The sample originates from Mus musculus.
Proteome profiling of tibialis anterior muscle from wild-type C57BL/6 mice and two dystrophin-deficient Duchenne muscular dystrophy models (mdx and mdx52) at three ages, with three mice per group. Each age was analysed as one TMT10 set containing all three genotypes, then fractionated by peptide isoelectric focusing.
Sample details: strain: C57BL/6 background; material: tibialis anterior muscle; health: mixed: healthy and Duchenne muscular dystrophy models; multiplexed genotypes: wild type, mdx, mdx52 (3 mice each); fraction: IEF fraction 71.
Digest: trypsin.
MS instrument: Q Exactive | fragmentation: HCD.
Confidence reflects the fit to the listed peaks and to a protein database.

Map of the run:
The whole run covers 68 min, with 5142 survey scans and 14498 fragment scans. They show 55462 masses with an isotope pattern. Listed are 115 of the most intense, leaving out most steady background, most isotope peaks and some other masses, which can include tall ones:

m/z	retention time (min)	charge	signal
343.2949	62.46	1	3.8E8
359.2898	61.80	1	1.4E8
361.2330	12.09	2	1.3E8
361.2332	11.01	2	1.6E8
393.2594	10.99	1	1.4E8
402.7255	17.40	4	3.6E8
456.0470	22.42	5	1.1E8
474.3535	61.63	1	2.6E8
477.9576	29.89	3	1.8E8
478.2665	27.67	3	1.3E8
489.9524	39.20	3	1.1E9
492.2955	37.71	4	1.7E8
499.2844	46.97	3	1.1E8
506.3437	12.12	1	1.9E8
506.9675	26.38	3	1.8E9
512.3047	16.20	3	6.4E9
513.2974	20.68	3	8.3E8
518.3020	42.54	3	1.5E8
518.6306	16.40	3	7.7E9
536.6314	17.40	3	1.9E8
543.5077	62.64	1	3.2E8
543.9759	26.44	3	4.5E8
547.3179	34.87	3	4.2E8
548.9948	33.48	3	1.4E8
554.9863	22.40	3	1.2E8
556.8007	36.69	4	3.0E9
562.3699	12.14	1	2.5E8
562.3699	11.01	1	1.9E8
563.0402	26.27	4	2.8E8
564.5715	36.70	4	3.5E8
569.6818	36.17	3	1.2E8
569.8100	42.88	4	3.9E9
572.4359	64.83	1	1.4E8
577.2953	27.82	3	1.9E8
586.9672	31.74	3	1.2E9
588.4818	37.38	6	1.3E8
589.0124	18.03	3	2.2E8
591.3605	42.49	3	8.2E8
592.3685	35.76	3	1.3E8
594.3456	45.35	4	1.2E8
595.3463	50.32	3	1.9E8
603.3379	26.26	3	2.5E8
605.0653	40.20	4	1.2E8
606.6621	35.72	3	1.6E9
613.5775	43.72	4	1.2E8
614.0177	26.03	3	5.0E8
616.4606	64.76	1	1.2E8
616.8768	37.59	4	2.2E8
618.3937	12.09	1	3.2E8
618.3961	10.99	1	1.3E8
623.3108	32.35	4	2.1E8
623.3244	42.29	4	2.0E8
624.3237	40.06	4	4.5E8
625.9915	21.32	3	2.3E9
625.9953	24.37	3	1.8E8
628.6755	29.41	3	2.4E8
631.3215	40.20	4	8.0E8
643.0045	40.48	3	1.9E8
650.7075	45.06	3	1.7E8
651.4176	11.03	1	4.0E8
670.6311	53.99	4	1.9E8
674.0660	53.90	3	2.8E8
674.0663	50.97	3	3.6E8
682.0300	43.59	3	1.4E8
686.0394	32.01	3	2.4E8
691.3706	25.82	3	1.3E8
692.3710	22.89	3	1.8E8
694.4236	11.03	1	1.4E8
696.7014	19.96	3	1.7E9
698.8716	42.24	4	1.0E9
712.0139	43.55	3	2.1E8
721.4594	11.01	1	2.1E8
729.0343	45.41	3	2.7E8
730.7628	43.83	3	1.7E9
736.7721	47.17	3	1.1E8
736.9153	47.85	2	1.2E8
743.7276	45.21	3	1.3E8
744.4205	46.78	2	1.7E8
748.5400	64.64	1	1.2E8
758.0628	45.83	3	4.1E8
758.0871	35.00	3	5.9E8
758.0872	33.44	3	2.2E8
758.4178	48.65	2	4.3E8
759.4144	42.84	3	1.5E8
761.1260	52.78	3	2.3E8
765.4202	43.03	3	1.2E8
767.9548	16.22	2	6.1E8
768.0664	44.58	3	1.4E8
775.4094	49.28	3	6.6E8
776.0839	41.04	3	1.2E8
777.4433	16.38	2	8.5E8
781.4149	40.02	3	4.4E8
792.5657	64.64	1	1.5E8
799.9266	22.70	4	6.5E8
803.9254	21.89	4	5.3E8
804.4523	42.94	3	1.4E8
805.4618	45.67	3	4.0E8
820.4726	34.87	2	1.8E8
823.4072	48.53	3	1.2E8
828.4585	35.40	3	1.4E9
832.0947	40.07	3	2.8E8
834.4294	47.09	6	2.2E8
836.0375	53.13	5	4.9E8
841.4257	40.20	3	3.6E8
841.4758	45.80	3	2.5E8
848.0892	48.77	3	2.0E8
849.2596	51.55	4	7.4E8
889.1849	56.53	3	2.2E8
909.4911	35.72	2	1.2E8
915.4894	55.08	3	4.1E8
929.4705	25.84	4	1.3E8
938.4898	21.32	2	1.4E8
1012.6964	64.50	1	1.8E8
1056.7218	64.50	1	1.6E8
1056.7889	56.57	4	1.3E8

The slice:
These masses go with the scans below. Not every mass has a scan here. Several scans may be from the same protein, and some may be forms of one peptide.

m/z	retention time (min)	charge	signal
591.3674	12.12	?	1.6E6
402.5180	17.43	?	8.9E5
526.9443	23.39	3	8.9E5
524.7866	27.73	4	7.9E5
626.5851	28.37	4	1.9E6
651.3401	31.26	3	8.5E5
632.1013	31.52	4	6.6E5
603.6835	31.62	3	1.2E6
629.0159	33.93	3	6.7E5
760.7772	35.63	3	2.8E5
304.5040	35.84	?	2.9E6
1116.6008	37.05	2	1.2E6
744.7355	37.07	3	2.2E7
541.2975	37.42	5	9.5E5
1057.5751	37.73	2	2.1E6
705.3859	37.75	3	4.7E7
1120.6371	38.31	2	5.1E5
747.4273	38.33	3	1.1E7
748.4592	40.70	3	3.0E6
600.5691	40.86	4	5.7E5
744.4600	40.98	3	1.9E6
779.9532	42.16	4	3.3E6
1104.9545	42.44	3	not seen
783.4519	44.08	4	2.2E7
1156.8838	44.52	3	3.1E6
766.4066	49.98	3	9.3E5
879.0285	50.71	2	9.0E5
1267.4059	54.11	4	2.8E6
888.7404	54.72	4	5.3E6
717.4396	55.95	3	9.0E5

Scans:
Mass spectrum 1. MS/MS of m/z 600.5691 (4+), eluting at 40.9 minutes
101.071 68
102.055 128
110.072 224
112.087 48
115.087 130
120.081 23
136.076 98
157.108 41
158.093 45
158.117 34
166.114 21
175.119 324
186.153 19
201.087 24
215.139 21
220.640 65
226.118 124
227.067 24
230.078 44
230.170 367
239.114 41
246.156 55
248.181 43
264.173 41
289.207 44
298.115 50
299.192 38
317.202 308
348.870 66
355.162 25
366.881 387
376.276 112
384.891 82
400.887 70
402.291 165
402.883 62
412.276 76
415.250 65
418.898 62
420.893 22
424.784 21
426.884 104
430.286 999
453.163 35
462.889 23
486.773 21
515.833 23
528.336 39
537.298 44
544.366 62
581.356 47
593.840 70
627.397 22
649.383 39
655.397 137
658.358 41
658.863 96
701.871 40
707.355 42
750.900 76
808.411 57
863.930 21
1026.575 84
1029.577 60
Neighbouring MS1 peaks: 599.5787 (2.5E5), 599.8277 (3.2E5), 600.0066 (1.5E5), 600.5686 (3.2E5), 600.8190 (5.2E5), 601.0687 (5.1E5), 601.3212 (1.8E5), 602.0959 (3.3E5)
Matched peaks: 101.071 -> imm Q | 102.055 -> imm E | 110.072 -> imm H | 112.087 -> imm R-NH3 | 136.076 -> imm Y | 157.108 -> y1-H2O | 158.093 -> y1-NH3 | 166.114 -> y2 2+ | 175.119 -> y1 | 201.087 -> internal AE | 215.139 -> internal IT | 226.118 -> internal PQ | 230.078 -> internal DGG | 230.170 -> tag ion | 239.114 -> internal TH | 289.207 -> a1 | 317.202 -> b1 | 355.162 -> internal PQE | 402.291 -> a2 | 412.276 -> b2-H2O | 430.286 -> b2 | 486.773 -> y7 2+ | 537.298 -> y8 2+ | 593.840 -> y9 2+ | 655.397 -> b4 | 658.358 -> y10 2+ | 750.900 -> y13 2+ | 808.411 -> y14 2+ | 863.930 -> y15-H2O 2+
Possible peptides:
- (tmt)-SLPQEDGGAEITHYIVERR: 99%
From: Titin (Ttn, A2ASS6)

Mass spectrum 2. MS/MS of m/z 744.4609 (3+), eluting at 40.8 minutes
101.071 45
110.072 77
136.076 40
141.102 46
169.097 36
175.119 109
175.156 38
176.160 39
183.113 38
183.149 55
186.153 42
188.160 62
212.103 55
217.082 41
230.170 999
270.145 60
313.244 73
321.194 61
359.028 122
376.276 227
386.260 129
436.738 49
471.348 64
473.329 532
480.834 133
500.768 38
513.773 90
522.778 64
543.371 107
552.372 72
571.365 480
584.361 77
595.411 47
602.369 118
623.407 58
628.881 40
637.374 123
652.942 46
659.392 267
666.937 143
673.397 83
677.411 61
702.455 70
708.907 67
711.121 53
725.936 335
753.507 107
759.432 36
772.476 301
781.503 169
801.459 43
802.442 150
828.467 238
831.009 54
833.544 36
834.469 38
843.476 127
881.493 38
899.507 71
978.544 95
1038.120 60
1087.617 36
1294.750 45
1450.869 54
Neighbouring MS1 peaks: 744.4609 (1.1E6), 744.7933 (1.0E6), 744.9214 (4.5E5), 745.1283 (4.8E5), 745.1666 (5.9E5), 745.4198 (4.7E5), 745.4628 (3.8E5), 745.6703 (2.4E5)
Matched peaks: 230.170 -> tag ion | 376.276 -> y1 | 473.329 -> y2 | 543.371 -> a2 | 552.372 -> internal PPK(tmt) | 571.365 -> b2 | 584.361 -> y3-H2O | 602.369 -> y3 | 623.407 -> internal PPK(tmt)A | 628.881 -> y7 2+ | 666.937 -> b7 2+ | 677.411 -> y8 2+ | 702.455 -> b8 2+ | 725.936 -> y9 2+ | 753.507 -> a4 | 781.503 -> b4 | 828.467 -> y5 | 831.009 -> y11 2+ | 833.544 -> internal PLPPK(tmt)A | 881.493 -> y6-H2O | 899.507 -> y6 | 1450.869 -> y9
Possible peptides:
- (tmt)-LK(succ)PLPPK(tmt)APEEPK(tmt): 90%
From: Titin (Ttn, A2ASS6)

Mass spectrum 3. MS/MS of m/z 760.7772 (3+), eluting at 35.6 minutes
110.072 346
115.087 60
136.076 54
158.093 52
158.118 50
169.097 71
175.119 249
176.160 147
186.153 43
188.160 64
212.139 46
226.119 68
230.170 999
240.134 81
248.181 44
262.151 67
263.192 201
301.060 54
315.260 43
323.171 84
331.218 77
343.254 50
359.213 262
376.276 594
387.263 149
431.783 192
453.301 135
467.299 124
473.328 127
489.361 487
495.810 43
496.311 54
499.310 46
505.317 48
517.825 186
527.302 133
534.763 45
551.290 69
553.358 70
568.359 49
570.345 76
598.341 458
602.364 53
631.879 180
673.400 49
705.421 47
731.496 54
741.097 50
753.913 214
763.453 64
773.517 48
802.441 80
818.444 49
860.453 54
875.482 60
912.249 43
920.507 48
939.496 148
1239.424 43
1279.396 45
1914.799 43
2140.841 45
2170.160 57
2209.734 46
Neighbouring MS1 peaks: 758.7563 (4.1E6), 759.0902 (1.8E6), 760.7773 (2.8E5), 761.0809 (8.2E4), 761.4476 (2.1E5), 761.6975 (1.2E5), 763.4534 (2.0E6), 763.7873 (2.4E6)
Matched peaks: 230.170 -> tag ion | 376.276 -> y1 | 387.263 -> y4 2+ | 431.783 -> b3 2+ | 467.299 -> b4 2+ | 489.361 -> y2 | 517.825 -> b5 2+ | 631.879 -> b7 2+ | 753.913 -> b9 2+ | 773.517 -> y4
Possible peptides:
- (tmt)-FK(tmt)QATVEEDQRIK(tmt) picked at isotope +1: 85%
From: Titin (Ttn, A2ASS6)

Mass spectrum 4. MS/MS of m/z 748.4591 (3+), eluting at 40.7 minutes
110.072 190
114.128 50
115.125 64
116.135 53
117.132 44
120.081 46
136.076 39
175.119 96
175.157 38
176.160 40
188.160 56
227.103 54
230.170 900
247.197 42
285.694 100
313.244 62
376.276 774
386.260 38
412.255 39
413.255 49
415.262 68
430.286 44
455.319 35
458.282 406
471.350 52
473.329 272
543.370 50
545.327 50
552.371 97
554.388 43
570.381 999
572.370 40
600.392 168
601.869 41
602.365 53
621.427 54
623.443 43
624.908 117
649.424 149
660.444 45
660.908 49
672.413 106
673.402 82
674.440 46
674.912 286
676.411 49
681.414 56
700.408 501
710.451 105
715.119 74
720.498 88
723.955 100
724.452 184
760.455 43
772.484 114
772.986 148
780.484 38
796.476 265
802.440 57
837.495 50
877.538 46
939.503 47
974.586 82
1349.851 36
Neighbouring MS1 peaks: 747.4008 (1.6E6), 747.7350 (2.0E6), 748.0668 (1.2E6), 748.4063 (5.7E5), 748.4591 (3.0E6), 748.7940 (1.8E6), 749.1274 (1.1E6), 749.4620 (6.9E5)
Matched peaks: 227.103 -> internal EP | 230.170 -> tag ion | 285.694 -> y3 2+ | 376.276 -> y1 | 430.286 -> a1 | 455.319 -> y2-H2O | 458.282 -> b1 | 473.329 -> y2 | 543.370 -> a2 | 552.371 -> y3-H2O | 554.388 -> internal PK(tmt)V | 570.381 -> y3 | 649.424 -> internal PPPK(tmt) | 672.413 -> a3 | 674.912 -> b7 2+ | 681.414 -> y4-H2O | 700.408 -> b3 | 723.955 -> y9 2+ | 724.452 -> b8 2+ | 772.484 -> y10 2+ | 772.986 -> y10 2+ isotope | 780.484 -> internal PK(tmt)VPE | 796.476 -> y5 | 837.495 -> b10 2+ | 877.538 -> y6-H2O | 1349.851 -> y8
Possible peptides:
- (tmt)-K(succ)IEPPPK(tmt)VPEPPK(tmt): 90%
From: Titin (Ttn, A2ASS6)

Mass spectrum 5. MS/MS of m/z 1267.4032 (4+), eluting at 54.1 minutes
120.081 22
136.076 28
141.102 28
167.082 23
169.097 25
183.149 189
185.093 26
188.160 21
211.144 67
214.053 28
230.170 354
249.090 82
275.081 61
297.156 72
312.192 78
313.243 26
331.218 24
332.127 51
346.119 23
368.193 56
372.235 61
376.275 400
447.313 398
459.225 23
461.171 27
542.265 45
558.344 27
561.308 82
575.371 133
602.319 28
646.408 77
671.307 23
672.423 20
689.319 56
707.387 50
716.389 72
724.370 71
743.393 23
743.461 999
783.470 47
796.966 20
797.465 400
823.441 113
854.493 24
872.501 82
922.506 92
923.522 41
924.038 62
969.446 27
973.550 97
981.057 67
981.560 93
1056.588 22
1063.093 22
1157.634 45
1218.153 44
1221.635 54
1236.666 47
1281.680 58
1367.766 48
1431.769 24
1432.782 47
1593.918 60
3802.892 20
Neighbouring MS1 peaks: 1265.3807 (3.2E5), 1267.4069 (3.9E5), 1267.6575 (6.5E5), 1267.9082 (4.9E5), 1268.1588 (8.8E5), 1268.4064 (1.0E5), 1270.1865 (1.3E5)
Matched peaks: 120.081 -> imm F | 136.076 -> imm Y | 141.102 -> internal PA-CO | 169.097 -> internal PA | 183.149 -> internal PI-CO | 211.144 -> internal PI | 230.170 -> tag ion | 249.090 -> internal TM(ox) | 275.081 -> internal NC(cam) | 297.156 -> internal PAQ | 312.192 -> internal PIT | 331.218 -> b1 | 346.119 -> internal NC(cam)A | 368.193 -> internal PGVN | 372.235 -> y5 2+ | 376.275 -> y1 | 447.313 -> y2 | 459.225 -> internal PITM(ox) | 558.344 -> y3-NH3 | 561.308 -> b3 | 575.371 -> y3 | 602.319 -> y9-H2O 2+ | 646.408 -> y4 | 672.423 -> internal SNLK(tmt) | 689.319 -> internal PITM(ox)TE | 707.387 -> y11-H2O 2+ | 716.389 -> y11 2+ | 724.370 -> b4 | 743.461 -> y5 | 797.465 -> b10 2+ | 823.441 -> b5 | 854.493 -> y6-H2O | 872.501 -> y6 | 922.506 -> b6 | 924.038 -> b13 2+ | 973.550 -> y7 | 981.057 -> b14 2+ | 981.560 -> b14 2+ isotope | 1056.588 -> y8-CH4SO | 1157.634 -> y9-CH4SO | 1221.635 -> y9 | 1236.666 -> b9 | 1281.680 -> b18 2+ | 1367.766 -> y11-CH4SO | 1431.769 -> y11 | 1432.782 -> y11 isotope | 1593.918 -> b10
Possible peptides:
- (tmt)-TTEYVVSNLK(tmt)PGVNYYFQVSAVNC(cam)AGQGEPITM(ox)TEPAQAK(tmt) picked at isotope +1: 75%
- (tmt)-TTEYVVSNLK(tmt)PGVNYYFQVSAVN(deam)C(cam)AGQGEPITM(ox)TEPAQAK(tmt): 10%
Deamidation and a 13C precursor both add about 1 Da.
From: Titin (Ttn, A2ASS6), if the peptide is right

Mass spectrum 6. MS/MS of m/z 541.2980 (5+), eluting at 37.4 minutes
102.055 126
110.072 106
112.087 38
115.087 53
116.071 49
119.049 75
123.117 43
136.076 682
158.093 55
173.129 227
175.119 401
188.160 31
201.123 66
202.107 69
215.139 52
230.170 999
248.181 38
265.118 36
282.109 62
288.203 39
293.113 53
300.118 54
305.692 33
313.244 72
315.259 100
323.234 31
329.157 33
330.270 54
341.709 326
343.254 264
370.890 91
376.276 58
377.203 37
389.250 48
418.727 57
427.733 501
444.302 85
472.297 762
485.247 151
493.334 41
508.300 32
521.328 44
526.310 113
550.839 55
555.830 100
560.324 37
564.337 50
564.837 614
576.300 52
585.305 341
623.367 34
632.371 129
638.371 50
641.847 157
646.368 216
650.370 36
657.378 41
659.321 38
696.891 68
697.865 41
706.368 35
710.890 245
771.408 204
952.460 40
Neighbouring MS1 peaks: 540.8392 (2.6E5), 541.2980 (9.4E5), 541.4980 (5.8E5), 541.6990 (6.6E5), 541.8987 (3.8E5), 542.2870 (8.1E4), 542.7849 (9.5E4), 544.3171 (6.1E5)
Matched peaks: 102.055 -> imm E | 110.072 -> imm H | 112.087 -> imm R-NH3 | 136.076 -> imm Y | 158.093 -> y1-NH3 | 173.129 -> internal IS-CO | 175.119 -> y1 | 201.123 -> internal IS | 215.139 -> internal TL | 230.170 -> tag ion | 265.118 -> internal YE-CO | 282.109 -> internal PSN(deam)-H2O | 288.203 -> y2 | 293.113 -> internal YE | 300.118 -> internal PSN(deam) | 315.259 -> a1 | 329.157 -> internal GDR | 341.709 -> y5 2+ | 343.254 -> b1 | 389.250 -> y3 | 418.727 -> y7-H2O 2+ | 427.733 -> y7 2+ | 444.302 -> a2 | 472.297 -> b2 | 485.247 -> y8 2+ | 493.334 -> internal K(tmt)Y-CO | 508.300 -> y4-H2O | 521.328 -> internal K(tmt)Y | 526.310 -> y4 | 555.830 -> b6-H2O 2+ | 560.324 -> internal SN(deam)K(tmt) | 564.837 -> b6 2+ | 576.300 -> y10-H2O 2+ | 585.305 -> y10 2+ | 638.371 -> b4-H2O | 641.847 -> y11 2+ | 646.368 -> b7 2+ | 650.370 -> internal K(tmt)YE | 657.378 -> internal PSN(deam)K(tmt) | 706.368 -> y12 2+ | 710.890 -> b8 2+ | 771.408 -> b5 | 952.460 -> y8-NH3
Possible peptides:
- (tmt)-LEPSN(deam)K(tmt)YEISIDGDRHTLR: 98%
From: Titin (Ttn, A2ASS6)

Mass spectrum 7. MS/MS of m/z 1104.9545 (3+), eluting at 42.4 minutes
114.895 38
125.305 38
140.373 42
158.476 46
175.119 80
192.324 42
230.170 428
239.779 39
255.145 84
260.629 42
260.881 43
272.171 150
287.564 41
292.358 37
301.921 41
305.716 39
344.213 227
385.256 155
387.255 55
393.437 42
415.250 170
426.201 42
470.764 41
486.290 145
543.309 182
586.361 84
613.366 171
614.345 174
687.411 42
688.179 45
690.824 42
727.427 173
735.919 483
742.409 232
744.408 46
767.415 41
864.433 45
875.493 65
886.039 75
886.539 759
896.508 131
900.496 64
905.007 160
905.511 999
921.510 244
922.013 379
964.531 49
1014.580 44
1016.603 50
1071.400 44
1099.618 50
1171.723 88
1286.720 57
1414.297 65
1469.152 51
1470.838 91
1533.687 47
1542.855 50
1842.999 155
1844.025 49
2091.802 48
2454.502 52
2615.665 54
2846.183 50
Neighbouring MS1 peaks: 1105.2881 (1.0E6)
Matched peaks: 175.119 -> y1 | 230.170 -> tag ion | 255.145 -> y2-NH3 | 272.171 -> y2 | 344.213 -> b1 | 385.256 -> y3 | 387.255 -> a2 | 415.250 -> b2 | 486.290 -> b3 | 543.309 -> b4 | 586.361 -> b8 2+ | 613.366 -> y5 | 614.345 -> b5 | 727.427 -> b6 | 735.919 -> b11 2+ | 742.409 -> y6 | 921.510 -> y15 2+ | 922.013 -> y15 2+ isotope | 1171.723 -> b8 | 1470.838 -> b11
Possible peptides:
- (tmt)-NAAGAISK(tmt)PSDSTGPITAK(tmt)DEVELPR picked at isotope +1: 99%
From: Titin (Ttn, A2ASS6)

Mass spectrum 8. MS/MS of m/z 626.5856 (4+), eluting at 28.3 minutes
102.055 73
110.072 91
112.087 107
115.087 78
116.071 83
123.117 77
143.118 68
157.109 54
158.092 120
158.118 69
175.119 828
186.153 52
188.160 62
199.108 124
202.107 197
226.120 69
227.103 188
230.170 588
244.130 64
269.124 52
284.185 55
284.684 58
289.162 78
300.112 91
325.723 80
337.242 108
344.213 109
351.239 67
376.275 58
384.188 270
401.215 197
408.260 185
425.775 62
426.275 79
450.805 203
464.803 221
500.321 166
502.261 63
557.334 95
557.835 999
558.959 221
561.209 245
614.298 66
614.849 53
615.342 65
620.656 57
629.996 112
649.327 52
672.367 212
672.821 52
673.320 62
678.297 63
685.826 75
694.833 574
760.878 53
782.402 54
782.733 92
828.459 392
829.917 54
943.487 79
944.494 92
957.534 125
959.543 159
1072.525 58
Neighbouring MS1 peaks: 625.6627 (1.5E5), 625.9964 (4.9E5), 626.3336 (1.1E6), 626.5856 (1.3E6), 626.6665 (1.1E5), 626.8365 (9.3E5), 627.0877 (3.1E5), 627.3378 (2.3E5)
Matched peaks: 102.055 -> imm E | 112.087 -> imm R-NH3 | 157.109 -> y1-H2O | 158.092 -> y1-NH3 | 175.119 -> y1 | 199.108 -> internal TP | 227.103 -> internal PE | 230.170 -> tag ion | 344.213 -> b1 | 351.239 -> b2 2+ | 384.188 -> y3-NH3 | 401.215 -> y3 | 408.260 -> b4 2+ | 464.803 -> b5 2+ | 500.321 -> b6 2+ | 502.261 -> y4 | 557.835 -> b7 2+ | 558.959 -> b11 3+ | 561.209 -> internal DC(cam)RE | 615.342 -> y5 | 629.996 -> b14 3+ | 672.367 -> y6 | 685.826 -> y12-H2O 2+ | 694.833 -> y12 2+ | 828.459 -> y8 | 943.487 -> y9 | 944.494 -> b14 2+ | 1072.525 -> y10
Possible peptides:
- (tmt)-NK(tmt)GGLADC(cam)REN(deam)GVGITPER picked at isotope +1: 90%
From: Microtubule-associated protein (Map4, A0A0G2JFH2)

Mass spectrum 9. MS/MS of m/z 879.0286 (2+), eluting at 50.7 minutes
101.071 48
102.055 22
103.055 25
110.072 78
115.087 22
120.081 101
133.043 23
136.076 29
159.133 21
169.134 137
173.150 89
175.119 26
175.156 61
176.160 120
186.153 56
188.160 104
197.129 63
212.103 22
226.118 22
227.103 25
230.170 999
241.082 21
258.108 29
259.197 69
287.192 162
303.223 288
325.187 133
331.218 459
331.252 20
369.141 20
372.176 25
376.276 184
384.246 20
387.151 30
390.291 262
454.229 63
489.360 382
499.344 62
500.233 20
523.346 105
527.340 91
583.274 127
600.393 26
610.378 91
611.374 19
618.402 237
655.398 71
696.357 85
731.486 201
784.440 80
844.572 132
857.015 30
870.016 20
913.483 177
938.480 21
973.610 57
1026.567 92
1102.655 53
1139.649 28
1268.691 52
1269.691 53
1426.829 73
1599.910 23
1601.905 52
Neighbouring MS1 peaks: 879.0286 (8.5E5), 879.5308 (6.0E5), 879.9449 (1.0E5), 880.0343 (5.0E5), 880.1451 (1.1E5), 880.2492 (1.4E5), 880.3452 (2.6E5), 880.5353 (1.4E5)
Matched peaks: nothing assigned
Possible peptides: unknown

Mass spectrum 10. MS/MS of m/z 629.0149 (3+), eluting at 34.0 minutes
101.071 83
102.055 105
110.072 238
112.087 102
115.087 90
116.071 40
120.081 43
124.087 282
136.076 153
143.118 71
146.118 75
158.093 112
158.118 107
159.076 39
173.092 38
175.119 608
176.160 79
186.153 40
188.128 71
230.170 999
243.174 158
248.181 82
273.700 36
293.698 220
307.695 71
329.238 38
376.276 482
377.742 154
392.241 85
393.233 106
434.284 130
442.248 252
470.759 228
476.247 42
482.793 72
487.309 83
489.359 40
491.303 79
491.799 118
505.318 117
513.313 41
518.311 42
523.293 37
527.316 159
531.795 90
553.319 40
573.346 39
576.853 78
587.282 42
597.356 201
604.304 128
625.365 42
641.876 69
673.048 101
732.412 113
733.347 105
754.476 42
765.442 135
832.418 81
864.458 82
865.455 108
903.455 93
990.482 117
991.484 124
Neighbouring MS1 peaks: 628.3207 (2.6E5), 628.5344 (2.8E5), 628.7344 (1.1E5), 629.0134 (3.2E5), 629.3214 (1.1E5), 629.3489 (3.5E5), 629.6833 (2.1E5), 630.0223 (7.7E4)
Matched peaks: 101.071 -> imm Q | 102.055 -> imm E | 112.087 -> imm R-NH3 | 158.093 -> y1-NH3 | 175.119 -> y1 | 230.170 -> tag ion | 243.174 -> b2 2+ | 307.695 -> b3 2+ | 329.238 -> b1 | 476.247 -> y4 | 482.793 -> b7-H2O 2+ | 491.799 -> b7 2+ | 518.311 -> b8-H2O 2+ | 527.316 -> b8 2+ | 576.853 -> b9 2+ | 587.282 -> y5-NH3 | 597.356 -> b3-NH3 | 604.304 -> y5 | 733.347 -> y6 | 765.442 -> b5-NH3 | 832.418 -> y7 | 903.455 -> y8 | 990.482 -> y9 | 991.484 -> y9 isotope
Possible peptides:
- (tmt)-VREPAISAVEQTAQ(deam)R: 98%
From: Titin (Ttn, A2ASS6)

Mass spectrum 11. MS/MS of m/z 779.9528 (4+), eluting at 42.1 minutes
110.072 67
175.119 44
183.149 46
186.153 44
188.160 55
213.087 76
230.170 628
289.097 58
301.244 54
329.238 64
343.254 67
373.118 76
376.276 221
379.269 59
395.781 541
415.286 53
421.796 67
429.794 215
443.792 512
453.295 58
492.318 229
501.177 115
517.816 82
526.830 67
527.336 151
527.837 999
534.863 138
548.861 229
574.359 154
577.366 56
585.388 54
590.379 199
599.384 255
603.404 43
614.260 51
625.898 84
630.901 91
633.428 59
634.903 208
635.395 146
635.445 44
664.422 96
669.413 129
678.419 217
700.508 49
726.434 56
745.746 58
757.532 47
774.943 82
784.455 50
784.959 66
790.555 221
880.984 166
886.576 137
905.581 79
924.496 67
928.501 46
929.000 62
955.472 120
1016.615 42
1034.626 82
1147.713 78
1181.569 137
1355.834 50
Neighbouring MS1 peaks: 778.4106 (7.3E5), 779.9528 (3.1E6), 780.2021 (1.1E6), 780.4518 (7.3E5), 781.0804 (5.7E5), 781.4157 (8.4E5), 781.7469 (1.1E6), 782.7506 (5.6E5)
Matched peaks: 213.087 -> internal PD | 230.170 -> tag ion | 343.254 -> b1 | 373.118 -> internal PDC(cam) | 376.276 -> y1 | 379.269 -> b3 2+ | 395.781 -> y3 2+ | 415.286 -> internal K(tmt)G | 443.792 -> b4 2+ | 453.295 -> y4 2+ | 492.318 -> b5 2+ | 517.816 -> y5 2+ | 548.861 -> b6 2+ | 574.359 -> y6 2+ | 590.379 -> b7-H2O 2+ | 599.384 -> b7 2+ | 625.898 -> b8-H2O 2+ | 630.901 -> y7 2+ | 634.903 -> b8 2+ | 669.413 -> b9-H2O 2+ | 678.419 -> b9 2+ | 700.508 -> b2 | 757.532 -> b3 | 784.455 -> b11 2+ | 784.959 -> b11 2+ isotope | 790.555 -> y3 | 886.576 -> b4 | 905.581 -> y4 | 929.000 -> b13 2+ | 1016.615 -> y5-H2O | 1034.626 -> y5 | 1147.713 -> y6 | 1355.834 -> b9
Possible peptides:
- (tmt)-LK(tmt)GEPLTASPDC(cam)EIIEDGK(tmt)K(tmt): 90%
From: Titin (Ttn, A2ASS6)

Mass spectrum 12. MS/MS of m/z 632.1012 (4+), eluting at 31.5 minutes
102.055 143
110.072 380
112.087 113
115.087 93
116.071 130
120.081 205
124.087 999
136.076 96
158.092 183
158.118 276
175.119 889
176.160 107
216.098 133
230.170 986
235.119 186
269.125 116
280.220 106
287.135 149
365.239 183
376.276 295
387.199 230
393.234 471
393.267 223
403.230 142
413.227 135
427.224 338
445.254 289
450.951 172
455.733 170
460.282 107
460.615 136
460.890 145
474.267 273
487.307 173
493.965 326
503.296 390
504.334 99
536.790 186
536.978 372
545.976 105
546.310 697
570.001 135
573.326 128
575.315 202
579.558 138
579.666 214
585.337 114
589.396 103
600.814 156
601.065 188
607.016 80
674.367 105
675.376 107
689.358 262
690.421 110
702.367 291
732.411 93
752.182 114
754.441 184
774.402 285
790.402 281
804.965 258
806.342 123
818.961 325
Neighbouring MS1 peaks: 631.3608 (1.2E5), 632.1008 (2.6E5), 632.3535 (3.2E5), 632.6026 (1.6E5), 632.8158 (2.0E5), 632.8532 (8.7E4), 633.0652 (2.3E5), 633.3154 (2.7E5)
Matched peaks: 102.055 -> imm E | 112.087 -> imm R-NH3 | 158.092 -> y1-NH3 | 175.119 -> y1 | 230.170 -> tag ion | 287.135 -> y2-NH3 | 403.230 -> y3 | 460.282 -> b5 3+ | 460.615 -> b5 3+ isotope | 474.267 -> y4 | 503.296 -> b6 3+ | 546.310 -> b7 3+ | 575.315 -> y5 | 689.358 -> y6 | 754.441 -> b6 2+ | 790.402 -> y7 | 818.961 -> b7 2+
Possible peptides:
- (tmt)-K(tmt)K(tmt)SEW(diox)EEVTNTAVER: 85%
From: Titin (Ttn, A2ASS6)

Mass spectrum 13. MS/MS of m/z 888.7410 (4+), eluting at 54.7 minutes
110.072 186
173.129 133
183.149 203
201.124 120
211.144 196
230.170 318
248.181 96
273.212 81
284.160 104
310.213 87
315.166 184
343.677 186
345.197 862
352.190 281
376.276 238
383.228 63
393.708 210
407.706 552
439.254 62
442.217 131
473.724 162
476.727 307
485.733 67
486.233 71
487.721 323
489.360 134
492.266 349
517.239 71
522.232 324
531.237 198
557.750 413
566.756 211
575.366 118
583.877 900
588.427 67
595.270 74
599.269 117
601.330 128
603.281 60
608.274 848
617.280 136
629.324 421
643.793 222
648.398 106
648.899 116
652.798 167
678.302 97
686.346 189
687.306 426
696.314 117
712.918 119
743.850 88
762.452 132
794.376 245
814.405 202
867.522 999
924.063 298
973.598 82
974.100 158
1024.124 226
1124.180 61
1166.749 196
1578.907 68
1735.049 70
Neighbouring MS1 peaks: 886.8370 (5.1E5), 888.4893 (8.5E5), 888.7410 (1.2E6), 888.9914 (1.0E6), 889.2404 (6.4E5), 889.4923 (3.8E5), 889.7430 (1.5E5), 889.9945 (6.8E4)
Matched peaks: 110.072 -> imm H | 173.129 -> internal SL-CO | 183.149 -> internal LP-CO | 201.124 -> internal SL | 211.144 -> internal LP | 230.170 -> tag ion | 310.213 -> internal VLP | 315.166 -> b3 2+ | 343.677 -> b4 2+ | 345.197 -> b1 | 376.276 -> y1 | 407.706 -> b5 2+ | 439.254 -> internal PLVE | 487.721 -> b6 2+ | 489.360 -> y2 | 492.266 -> b2 | 522.232 -> b7-H2O 2+ | 531.237 -> b7 2+ | 557.750 -> b8-H2O 2+ | 566.756 -> b8 2+ | 575.366 -> y8-NH3 2+ | 583.877 -> y8 2+ | 588.427 -> y3 | 601.330 -> a3 | 608.274 -> b9-H2O 2+ | 617.280 -> b9 2+ | 629.324 -> b3 | 643.793 -> b10-H2O 2+ | 648.398 -> y9 2+ | 648.899 -> y9 2+ isotope | 652.798 -> b10 2+ | 686.346 -> b4 | 687.306 -> b11-H2O 2+ | 696.314 -> b11 2+ | 712.918 -> y10 2+ | 743.850 -> b12-H2O 2+ | 762.452 -> y11 2+ | 794.376 -> b13-H2O 2+ | 814.405 -> b5 | 867.522 -> y13 2+ | 924.063 -> y14 2+ | 973.598 -> y15 2+ | 974.100 -> y15 2+ isotope | 1024.124 -> y16 2+ | 1124.180 -> y18 2+ | 1166.749 -> y8
Possible peptides:
- (tmt)-N(deam)FHGQC(cam)SATASLTVLPLVEEPPREVVLK(tmt) picked at isotope +1: 90%
From: Titin (Ttn, A2ASS6)

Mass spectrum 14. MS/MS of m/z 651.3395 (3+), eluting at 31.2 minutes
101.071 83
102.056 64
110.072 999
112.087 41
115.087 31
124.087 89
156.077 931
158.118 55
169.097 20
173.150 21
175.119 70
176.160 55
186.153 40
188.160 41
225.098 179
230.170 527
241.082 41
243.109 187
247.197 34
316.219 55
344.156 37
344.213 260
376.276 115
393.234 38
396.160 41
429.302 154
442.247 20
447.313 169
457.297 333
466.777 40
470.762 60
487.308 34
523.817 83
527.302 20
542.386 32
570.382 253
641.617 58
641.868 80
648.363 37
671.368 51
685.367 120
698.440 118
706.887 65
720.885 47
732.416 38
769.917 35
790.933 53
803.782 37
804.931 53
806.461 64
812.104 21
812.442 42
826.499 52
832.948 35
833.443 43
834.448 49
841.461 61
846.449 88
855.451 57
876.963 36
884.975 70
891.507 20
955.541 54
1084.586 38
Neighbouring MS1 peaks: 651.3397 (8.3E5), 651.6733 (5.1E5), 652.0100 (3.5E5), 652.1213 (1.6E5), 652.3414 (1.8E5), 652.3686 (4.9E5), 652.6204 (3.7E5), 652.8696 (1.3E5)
Matched peaks: 101.071 -> imm Q | 102.056 -> imm E | 110.072 -> imm H | 112.087 -> imm R-NH3 | 156.077 -> y1 | 169.097 -> internal AP | 225.098 -> y2-H2O | 230.170 -> tag ion | 243.109 -> y2 | 316.219 -> a1 | 344.156 -> y3 | 344.213 -> b1 | 429.302 -> a2 | 457.297 -> b2 | 542.386 -> a3 | 570.382 -> b3 | 685.367 -> b9 2+ | 698.440 -> b4 | 720.885 -> b10 2+ | 804.931 -> b12 2+ | 826.499 -> b5 | 846.449 -> b13-H2O 2+ | 855.451 -> b13 2+ | 955.541 -> b6 | 1084.586 -> b7
Possible peptides:
- (tmt)-NLLQQEEERAPATSH: 99%
From: Microtubule-associated protein (Map4, A0A0G2JFH2)

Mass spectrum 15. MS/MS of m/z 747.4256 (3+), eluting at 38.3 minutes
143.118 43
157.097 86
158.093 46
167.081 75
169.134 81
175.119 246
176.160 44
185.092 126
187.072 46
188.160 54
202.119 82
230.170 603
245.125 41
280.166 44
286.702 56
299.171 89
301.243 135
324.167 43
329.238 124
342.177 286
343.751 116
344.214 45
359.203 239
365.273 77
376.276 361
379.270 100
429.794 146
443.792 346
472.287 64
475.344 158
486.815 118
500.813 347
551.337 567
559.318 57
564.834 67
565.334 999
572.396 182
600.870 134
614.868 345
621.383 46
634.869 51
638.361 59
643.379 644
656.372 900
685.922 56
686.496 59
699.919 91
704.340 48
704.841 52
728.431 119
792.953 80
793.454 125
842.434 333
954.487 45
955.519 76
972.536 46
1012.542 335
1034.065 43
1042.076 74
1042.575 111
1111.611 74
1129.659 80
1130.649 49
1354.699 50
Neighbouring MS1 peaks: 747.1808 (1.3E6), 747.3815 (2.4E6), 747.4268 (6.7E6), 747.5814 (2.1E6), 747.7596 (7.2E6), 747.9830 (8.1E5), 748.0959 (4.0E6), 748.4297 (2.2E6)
Matched peaks: 157.097 -> internal VG | 158.093 -> y1-NH3 | 167.081 -> internal PS-H2O | 175.119 -> y1 | 185.092 -> internal PS | 187.072 -> internal GE | 230.170 -> tag ion | 245.125 -> y2-NH3 | 280.166 -> y5 2+ | 301.243 -> a1 | 329.238 -> b1 | 342.177 -> y3-NH3 | 343.751 -> b2 2+ | 359.203 -> y3 | 379.270 -> b3 2+ | 443.792 -> b4 2+ | 472.287 -> y4 | 500.813 -> b5 2+ | 559.318 -> y5 | 565.334 -> b6 2+ | 614.868 -> b7 2+ | 634.869 -> b8-NH3 2+ | 638.361 -> y6-H2O | 643.379 -> b8 2+ | 656.372 -> y6 | 686.496 -> b2 | 699.919 -> b9 2+ | 728.431 -> b10 2+ | 792.953 -> b11 2+ | 793.454 -> b11 2+ isotope | 842.434 -> y8 | 955.519 -> y9 | 1012.542 -> y10 | 1111.611 -> y11 | 1129.659 -> b6 | 1354.699 -> y13
Possible peptides:
- (tmt)-VK(tmt)AENEVGIGEPSLPSR: 99%
From: Titin (Ttn, A2ASS6)

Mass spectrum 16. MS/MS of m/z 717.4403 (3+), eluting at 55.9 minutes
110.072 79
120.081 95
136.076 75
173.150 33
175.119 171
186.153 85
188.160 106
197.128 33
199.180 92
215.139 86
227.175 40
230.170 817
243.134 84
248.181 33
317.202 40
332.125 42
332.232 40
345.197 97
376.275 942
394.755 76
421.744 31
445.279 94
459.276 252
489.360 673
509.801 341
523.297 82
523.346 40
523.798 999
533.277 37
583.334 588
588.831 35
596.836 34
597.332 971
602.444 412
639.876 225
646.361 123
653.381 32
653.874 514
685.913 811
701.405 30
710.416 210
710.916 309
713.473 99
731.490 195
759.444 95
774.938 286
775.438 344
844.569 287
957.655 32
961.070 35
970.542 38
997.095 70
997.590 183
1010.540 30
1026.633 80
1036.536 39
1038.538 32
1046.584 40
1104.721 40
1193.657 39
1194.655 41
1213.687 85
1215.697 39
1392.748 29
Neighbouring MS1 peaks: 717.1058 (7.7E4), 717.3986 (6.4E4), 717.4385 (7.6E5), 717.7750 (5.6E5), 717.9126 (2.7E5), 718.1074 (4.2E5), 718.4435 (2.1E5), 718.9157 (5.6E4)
Matched peaks: 120.081 -> imm F | 199.180 -> internal IL-CO | 215.139 -> internal LE-CO | 227.175 -> internal IL | 230.170 -> tag ion | 243.134 -> internal LE | 317.202 -> b1 | 376.275 -> y1 | 394.755 -> b3 2+ | 459.276 -> b4 2+ | 489.360 -> y2 | 523.798 -> b5 2+ | 597.332 -> b6 2+ | 602.444 -> y3 | 653.874 -> b7 2+ | 701.405 -> b8-H2O 2+ | 710.416 -> b8 2+ | 710.916 -> b8 2+ isotope | 713.473 -> y4-H2O | 731.490 -> y4 | 774.938 -> b9 2+ | 775.438 -> b9 2+ isotope | 844.569 -> y5 | 957.655 -> y6 | 1046.584 -> b5 | 1104.721 -> y7 | 1193.657 -> b6 | 1194.655 -> b6 isotope
Possible peptides:
- (tmt)-SNK(tmt)EEFILEILK(tmt): 99%
From: Titin (Ttn, A2ASS6)

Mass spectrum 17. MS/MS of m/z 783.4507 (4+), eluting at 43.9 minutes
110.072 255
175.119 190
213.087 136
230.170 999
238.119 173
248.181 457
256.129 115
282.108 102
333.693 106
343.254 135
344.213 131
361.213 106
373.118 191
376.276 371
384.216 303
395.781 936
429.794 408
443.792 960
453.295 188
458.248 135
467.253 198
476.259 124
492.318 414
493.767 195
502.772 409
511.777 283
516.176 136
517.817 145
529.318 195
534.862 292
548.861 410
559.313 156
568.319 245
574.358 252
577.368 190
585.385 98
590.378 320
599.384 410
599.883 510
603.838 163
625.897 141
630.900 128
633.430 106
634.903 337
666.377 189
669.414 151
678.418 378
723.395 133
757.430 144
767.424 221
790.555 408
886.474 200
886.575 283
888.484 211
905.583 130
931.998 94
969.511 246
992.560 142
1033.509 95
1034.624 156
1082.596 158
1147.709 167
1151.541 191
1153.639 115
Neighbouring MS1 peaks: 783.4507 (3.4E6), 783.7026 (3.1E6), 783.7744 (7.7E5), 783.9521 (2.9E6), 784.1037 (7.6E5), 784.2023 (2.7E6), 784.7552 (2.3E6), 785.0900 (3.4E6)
Against scan 11, the neutral mass is about 13.99 Da heavier. Recurring here: that scan's y3 2+, y4, y4 2+, y5, y5 2+, y6, y6 2+ and y7 2+.
Matched peaks: 213.087 -> internal PD | 230.170 -> tag ion | 238.119 -> internal ASP-H2O | 256.129 -> internal ASP | 343.254 -> b1 | 373.118 -> internal PDC(cam) | 376.276 -> y1 | 395.781 -> y3 2+ | 443.792 -> b4 2+ | 453.295 -> y4 2+ | 492.318 -> b5 2+ | 516.176 -> internal PDC(cam)E(me) | 517.817 -> y5 2+ | 548.861 -> b6 2+ | 574.358 -> y6 2+ | 590.378 -> b7-H2O 2+ | 599.384 -> b7 2+ | 599.883 -> b7 2+ isotope | 625.897 -> b8-H2O 2+ | 630.900 -> y7 2+ | 634.903 -> b8 2+ | 669.414 -> b9-H2O 2+ | 678.418 -> b9 2+ | 790.555 -> y3 | 886.575 -> b4 | 888.484 -> y11 2+ | 905.583 -> y4 | 931.998 -> y12 2+ | 1034.624 -> y5 | 1147.709 -> y6
Possible peptides:
- (tmt)-LK(tmt)GEPLTASPDC(cam)E(me)IIEDGK(tmt)K(tmt): 70%
- (tmt)-LK(tmt)GEPLTASPD(me)C(cam)EIIEDGK(tmt)K(tmt): 15%
The doubt is over which residue is modified.
From: Titin (Ttn, A2ASS6)

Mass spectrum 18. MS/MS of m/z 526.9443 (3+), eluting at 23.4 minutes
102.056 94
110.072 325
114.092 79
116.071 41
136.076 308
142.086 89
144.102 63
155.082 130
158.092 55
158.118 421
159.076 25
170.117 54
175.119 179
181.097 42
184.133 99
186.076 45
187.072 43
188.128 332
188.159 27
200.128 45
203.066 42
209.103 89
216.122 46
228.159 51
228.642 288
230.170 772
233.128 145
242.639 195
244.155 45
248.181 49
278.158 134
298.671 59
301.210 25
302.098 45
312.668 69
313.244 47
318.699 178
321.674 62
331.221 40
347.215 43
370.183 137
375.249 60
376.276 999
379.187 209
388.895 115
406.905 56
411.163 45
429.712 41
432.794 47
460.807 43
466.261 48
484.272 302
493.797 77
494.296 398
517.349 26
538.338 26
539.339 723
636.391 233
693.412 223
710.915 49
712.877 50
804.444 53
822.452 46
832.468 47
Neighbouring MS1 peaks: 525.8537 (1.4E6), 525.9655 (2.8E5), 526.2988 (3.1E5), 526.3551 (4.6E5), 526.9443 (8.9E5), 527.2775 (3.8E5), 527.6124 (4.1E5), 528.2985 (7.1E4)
Matched peaks: 102.056 -> imm E | 110.072 -> imm H | 136.076 -> imm Y | 155.082 -> internal GP | 159.076 -> internal AS | 187.072 -> internal EG | 203.066 -> internal SD | 230.170 -> tag ion | 242.639 -> b2 2+ | 278.158 -> b3 2+ | 302.098 -> internal DEG | 312.668 -> b4-H2O 2+ | 318.699 -> y3 2+ | 321.674 -> b4 2+ | 331.221 -> b1 | 370.183 -> b5-H2O 2+ | 376.276 -> y1 | 379.187 -> b5 2+ | 466.261 -> b2-H2O | 484.272 -> b2 | 539.339 -> y2 | 636.391 -> y3 | 693.412 -> y4 | 804.444 -> y5-H2O | 822.452 -> y5
Possible peptides:
- (tmt)-TH(ox)ASDEGPYK(tmt): 75%
From: Titin (Ttn, A2ASS6), if the peptide is right

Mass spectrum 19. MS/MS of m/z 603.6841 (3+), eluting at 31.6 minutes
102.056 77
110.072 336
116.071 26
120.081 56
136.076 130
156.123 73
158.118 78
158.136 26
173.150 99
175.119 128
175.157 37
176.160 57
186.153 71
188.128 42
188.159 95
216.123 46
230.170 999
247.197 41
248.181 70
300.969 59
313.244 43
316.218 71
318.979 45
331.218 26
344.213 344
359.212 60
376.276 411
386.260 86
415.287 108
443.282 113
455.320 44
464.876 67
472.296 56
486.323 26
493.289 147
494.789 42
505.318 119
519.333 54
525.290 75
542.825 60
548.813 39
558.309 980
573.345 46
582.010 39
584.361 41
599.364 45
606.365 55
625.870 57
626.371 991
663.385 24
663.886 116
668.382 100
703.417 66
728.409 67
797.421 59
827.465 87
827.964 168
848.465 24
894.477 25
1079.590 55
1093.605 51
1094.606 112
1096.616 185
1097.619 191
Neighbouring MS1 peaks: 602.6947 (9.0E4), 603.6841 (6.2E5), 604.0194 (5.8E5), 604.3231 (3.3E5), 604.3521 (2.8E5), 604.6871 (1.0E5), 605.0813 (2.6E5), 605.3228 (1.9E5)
Matched peaks: 102.056 -> imm E | 136.076 -> imm Y | 230.170 -> tag ion | 316.218 -> a1 | 344.213 -> b1 | 376.276 -> y1 | 415.287 -> a2 | 443.282 -> b2 | 455.320 -> internal PK(tmt) | 505.318 -> y2 | 558.309 -> b3 | 584.361 -> internal PK(tmt)E | 626.371 -> y6 2+ | 668.382 -> y3 | 797.421 -> y4
Possible peptides:
- (tmt)-NVDPK(tmt)EYEK(tmt): 99%
From: Titin (Ttn, A2ASS6)

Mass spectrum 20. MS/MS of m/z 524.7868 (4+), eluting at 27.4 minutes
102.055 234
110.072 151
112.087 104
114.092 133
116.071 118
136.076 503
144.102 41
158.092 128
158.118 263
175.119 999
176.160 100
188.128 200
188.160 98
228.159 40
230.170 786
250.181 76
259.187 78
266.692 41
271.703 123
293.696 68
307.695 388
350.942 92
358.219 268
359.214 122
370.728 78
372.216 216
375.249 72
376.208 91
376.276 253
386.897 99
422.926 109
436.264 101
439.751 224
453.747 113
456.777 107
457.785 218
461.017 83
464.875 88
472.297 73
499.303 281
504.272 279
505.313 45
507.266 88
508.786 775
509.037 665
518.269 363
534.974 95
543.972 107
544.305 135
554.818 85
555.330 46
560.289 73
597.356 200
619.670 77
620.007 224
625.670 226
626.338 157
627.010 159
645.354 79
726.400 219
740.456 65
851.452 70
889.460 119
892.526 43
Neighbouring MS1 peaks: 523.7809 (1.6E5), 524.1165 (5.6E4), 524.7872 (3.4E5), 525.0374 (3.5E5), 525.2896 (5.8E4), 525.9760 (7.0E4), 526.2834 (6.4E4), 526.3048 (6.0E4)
Matched peaks: 102.055 -> imm E | 112.087 -> imm R-NH3 | 136.076 -> imm Y | 158.092 -> y1-NH3 | 175.119 -> y1 | 230.170 -> tag ion | 250.181 -> b2 2+ | 307.695 -> b3 2+ | 372.216 -> b4 2+ | 453.747 -> b5 2+ | 457.785 -> y6 2+ | 508.786 -> prec-CH4SO 4+ | 509.037 -> prec-CH4SO 4+ isotope | 518.269 -> b6 2+ | 597.356 -> b3-NH3 | 726.400 -> b4-NH3 | 740.456 -> internal PGK(tmt)LD | 889.460 -> b5-NH3
Possible peptides:
- (tmt)-IRDQ(deam)YEM(ox)PGK(tmt)LDR: 95%
From: Titin (Ttn, A2ASS6)

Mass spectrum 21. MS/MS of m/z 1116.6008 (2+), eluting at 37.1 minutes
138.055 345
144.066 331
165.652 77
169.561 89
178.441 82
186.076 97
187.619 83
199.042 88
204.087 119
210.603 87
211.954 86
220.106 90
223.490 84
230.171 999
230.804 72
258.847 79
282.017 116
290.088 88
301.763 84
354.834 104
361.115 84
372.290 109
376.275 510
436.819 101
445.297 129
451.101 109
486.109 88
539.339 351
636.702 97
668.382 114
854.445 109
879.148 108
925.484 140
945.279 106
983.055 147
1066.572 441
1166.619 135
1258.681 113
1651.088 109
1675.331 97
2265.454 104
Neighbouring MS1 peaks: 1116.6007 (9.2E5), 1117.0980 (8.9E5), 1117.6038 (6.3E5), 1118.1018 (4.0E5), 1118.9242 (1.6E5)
Matched peaks: 230.171 -> tag ion | 376.275 -> y1 | 539.339 -> y2 | 668.382 -> y3 | 854.445 -> y5 | 925.484 -> y6 | 1066.572 -> b7 | 1166.619 -> y8
Possible peptides:
- (tmt)-TRYTVTDLQAGEEYK(tmt): 90%
From: Titin (Ttn, A2ASS6)

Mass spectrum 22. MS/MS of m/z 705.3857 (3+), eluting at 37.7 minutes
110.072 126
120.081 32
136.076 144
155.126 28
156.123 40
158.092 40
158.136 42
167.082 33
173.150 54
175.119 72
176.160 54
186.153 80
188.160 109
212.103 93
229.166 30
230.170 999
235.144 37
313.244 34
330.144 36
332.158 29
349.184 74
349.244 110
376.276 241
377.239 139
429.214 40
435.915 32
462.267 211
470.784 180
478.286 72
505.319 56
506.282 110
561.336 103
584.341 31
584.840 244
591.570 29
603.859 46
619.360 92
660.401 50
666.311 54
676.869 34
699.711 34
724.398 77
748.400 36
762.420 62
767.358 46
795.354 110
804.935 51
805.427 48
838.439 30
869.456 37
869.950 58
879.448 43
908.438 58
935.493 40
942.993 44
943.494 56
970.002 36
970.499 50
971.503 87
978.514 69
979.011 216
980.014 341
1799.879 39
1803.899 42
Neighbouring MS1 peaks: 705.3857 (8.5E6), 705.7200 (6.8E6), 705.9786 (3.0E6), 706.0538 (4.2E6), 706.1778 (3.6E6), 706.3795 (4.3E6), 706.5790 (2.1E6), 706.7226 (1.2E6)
Matched peaks: 120.081 -> imm F | 230.170 -> tag ion | 349.244 -> a1 | 376.276 -> y1 | 377.239 -> b1 | 478.286 -> a2 | 505.319 -> y2 | 506.282 -> b2 | 603.859 -> y6 2+ | 619.360 -> y3 | 660.401 -> y7 2+ | 666.311 -> b3 | 676.869 -> b7 2+ | 699.711 -> prec-NH3 3+ | 748.400 -> b8 2+ | 762.420 -> y4 | 767.358 -> a4 | 795.354 -> b4 | 804.935 -> y9 2+ | 869.456 -> y10 2+ | 869.950 -> y10 2+ isotope | 908.438 -> b5
Possible peptides:
- (tmt)-FEC(cam)EISK(tmt)E(me)NEK(tmt): 90%
From: Titin (Ttn, A2ASS6)

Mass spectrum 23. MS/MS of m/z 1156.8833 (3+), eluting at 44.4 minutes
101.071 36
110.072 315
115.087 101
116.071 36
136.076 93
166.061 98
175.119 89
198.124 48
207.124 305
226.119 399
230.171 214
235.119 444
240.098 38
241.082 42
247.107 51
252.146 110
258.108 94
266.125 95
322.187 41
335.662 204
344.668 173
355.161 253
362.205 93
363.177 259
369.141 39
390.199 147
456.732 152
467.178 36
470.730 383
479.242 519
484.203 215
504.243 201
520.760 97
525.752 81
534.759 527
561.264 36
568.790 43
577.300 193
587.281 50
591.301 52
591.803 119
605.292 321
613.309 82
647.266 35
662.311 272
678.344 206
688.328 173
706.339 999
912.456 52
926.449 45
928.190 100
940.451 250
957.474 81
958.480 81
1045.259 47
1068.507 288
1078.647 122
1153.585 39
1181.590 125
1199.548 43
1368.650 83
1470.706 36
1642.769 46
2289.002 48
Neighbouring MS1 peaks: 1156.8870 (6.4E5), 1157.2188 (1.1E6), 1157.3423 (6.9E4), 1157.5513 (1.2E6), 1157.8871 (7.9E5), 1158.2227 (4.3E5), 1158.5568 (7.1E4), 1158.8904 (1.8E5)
Matched peaks: 101.071 -> imm Q | 110.072 -> imm H | 136.076 -> imm Y | 175.119 -> y1 | 198.124 -> internal PQ-CO | 207.124 -> internal PH-CO | 226.119 -> internal PQ | 230.171 -> tag ion | 235.119 -> internal PH | 240.098 -> internal QE-H2O | 258.108 -> internal QE | 266.125 -> internal HQ | 322.187 -> y2 | 355.161 -> internal PQE | 362.205 -> a1 | 363.177 -> internal PHQ | 390.199 -> b1 | 470.730 -> b6 2+ | 484.203 -> internal PQEE | 504.243 -> b2 | 525.752 -> b7-H2O 2+ | 534.759 -> b7 2+ | 577.300 -> a3 | 587.281 -> b3-H2O | 591.301 -> b8 2+ | 605.292 -> b3 | 613.309 -> y4 | 647.266 -> internal PQEEY | 678.344 -> a4 | 688.328 -> b4-H2O | 706.339 -> b4 | 912.456 -> a6 | 926.449 -> y7 | 940.451 -> b6 | 1068.507 -> b7 | 1181.590 -> b8 | 1368.650 -> y11
Possible peptides:
- (tmt)-C(cam)NTTPHQIPQEEYTATGLEE(me)NAQYQFR: 20%
- (tmt)-C(cam)NTTPHQIPQEEYTATGLE(me)ENAQYQFR: 20%
The doubt is over which residue is modified.
From: Titin (Ttn, A2ASS6), if the peptide is right

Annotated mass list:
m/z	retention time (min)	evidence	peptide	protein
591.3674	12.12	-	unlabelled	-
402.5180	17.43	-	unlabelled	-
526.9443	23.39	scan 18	(tmt)-TH(ox)ASDEGPYK(tmt) (uncertain)	Ttn, if the peptide is right
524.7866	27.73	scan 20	(tmt)-IRDQ(deam)YEM(ox)PGK(tmt)LDR	Ttn
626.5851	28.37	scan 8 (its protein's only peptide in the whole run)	(tmt)-NK(tmt)GGLADC(cam)REN(deam)GVGITPER picked at isotope +1	Map4 (rests on one peptide)
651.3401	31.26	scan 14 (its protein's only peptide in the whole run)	(tmt)-NLLQQEEERAPATSH	Map4 (rests on one peptide)
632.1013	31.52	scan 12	(tmt)-K(tmt)K(tmt)SEW(diox)EEVTNTAVER	Ttn
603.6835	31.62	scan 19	(tmt)-NVDPK(tmt)EYEK(tmt)	Ttn
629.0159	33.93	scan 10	(tmt)-VREPAISAVEQTAQ(deam)R	Ttn
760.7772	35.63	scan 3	(tmt)-FK(tmt)QATVEEDQRIK(tmt) picked at isotope +1	Ttn
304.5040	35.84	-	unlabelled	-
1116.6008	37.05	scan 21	(tmt)-TRYTVTDLQAGEEYK(tmt)	Ttn
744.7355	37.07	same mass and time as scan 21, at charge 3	(tmt)-TRYTVTDLQAGEEYK(tmt)	Ttn
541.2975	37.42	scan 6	(tmt)-LEPSN(deam)K(tmt)YEISIDGDRHTLR	Ttn
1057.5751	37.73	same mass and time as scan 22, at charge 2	(tmt)-FEC(cam)EISK(tmt)E(me)NEK(tmt)	Ttn
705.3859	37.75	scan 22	(tmt)-FEC(cam)EISK(tmt)E(me)NEK(tmt)	Ttn
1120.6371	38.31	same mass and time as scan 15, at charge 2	(tmt)-VK(tmt)AENEVGIGEPSLPSR	Ttn
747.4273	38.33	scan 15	(tmt)-VK(tmt)AENEVGIGEPSLPSR	Ttn
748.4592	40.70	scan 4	(tmt)-K(succ)IEPPPK(tmt)VPEPPK(tmt)	Ttn
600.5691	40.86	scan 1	(tmt)-SLPQEDGGAEITHYIVERR	Ttn
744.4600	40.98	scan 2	(tmt)-LK(succ)PLPPK(tmt)APEEPK(tmt)	Ttn
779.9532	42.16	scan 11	(tmt)-LK(tmt)GEPLTASPDC(cam)EIIEDGK(tmt)K(tmt)	Ttn
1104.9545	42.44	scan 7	(tmt)-NAAGAISK(tmt)PSDSTGPITAK(tmt)DEVELPR picked at isotope +1	Ttn
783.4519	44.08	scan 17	(tmt)-LK(tmt)GEPLTASPDC(cam)E(me)IIEDGK(tmt)K(tmt) (site uncertain)	Ttn
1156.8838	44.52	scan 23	(tmt)-C(cam)NTTPHQIPQEEYTATGLEE(me)NAQYQFR (only a guess)	Ttn, if the peptide is right
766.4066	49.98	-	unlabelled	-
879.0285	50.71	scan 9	unlabelled	-
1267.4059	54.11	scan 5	(tmt)-TTEYVVSNLK(tmt)PGVNYYFQVSAVNC(cam)AGQGEPITM(ox)TEPAQAK(tmt) picked at isotope +1 (uncertain)	Ttn, if the peptide is right
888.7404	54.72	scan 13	(tmt)-N(deam)FHGQC(cam)SATASLTVLPLVEEPPREVVLK(tmt) picked at isotope +1	Ttn
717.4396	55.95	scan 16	(tmt)-SNK(tmt)EEFILEILK(tmt)	Ttn

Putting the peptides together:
- Scans 1, 2, 3, 4, 6, 7, 10, 11, 12, 13, 15, 16, 17, 19, 20, 21 and 22: 16 peptides of Titin (Ttn, A2ASS6). These scans cover residues 437-451, 9473-9481, 9585-9603, 10167-10179, 10705-10717, 13574-13593, 14182-14192, 17331-17345, 20259-20275, 25388-25413, 30100-30114, 30951-30969, 33768-33780, 33794-33806, 34691-34702 and 34999-35026 of its 35213 residues. Scans 5, 18 and 23 may belong here too.
- Scans 8 and 14: 2 peptides of Microtubule-associated protein (Map4, A0A0G2JFH2). These scans cover residues 240-254 and 845-863 of its 1441 residues.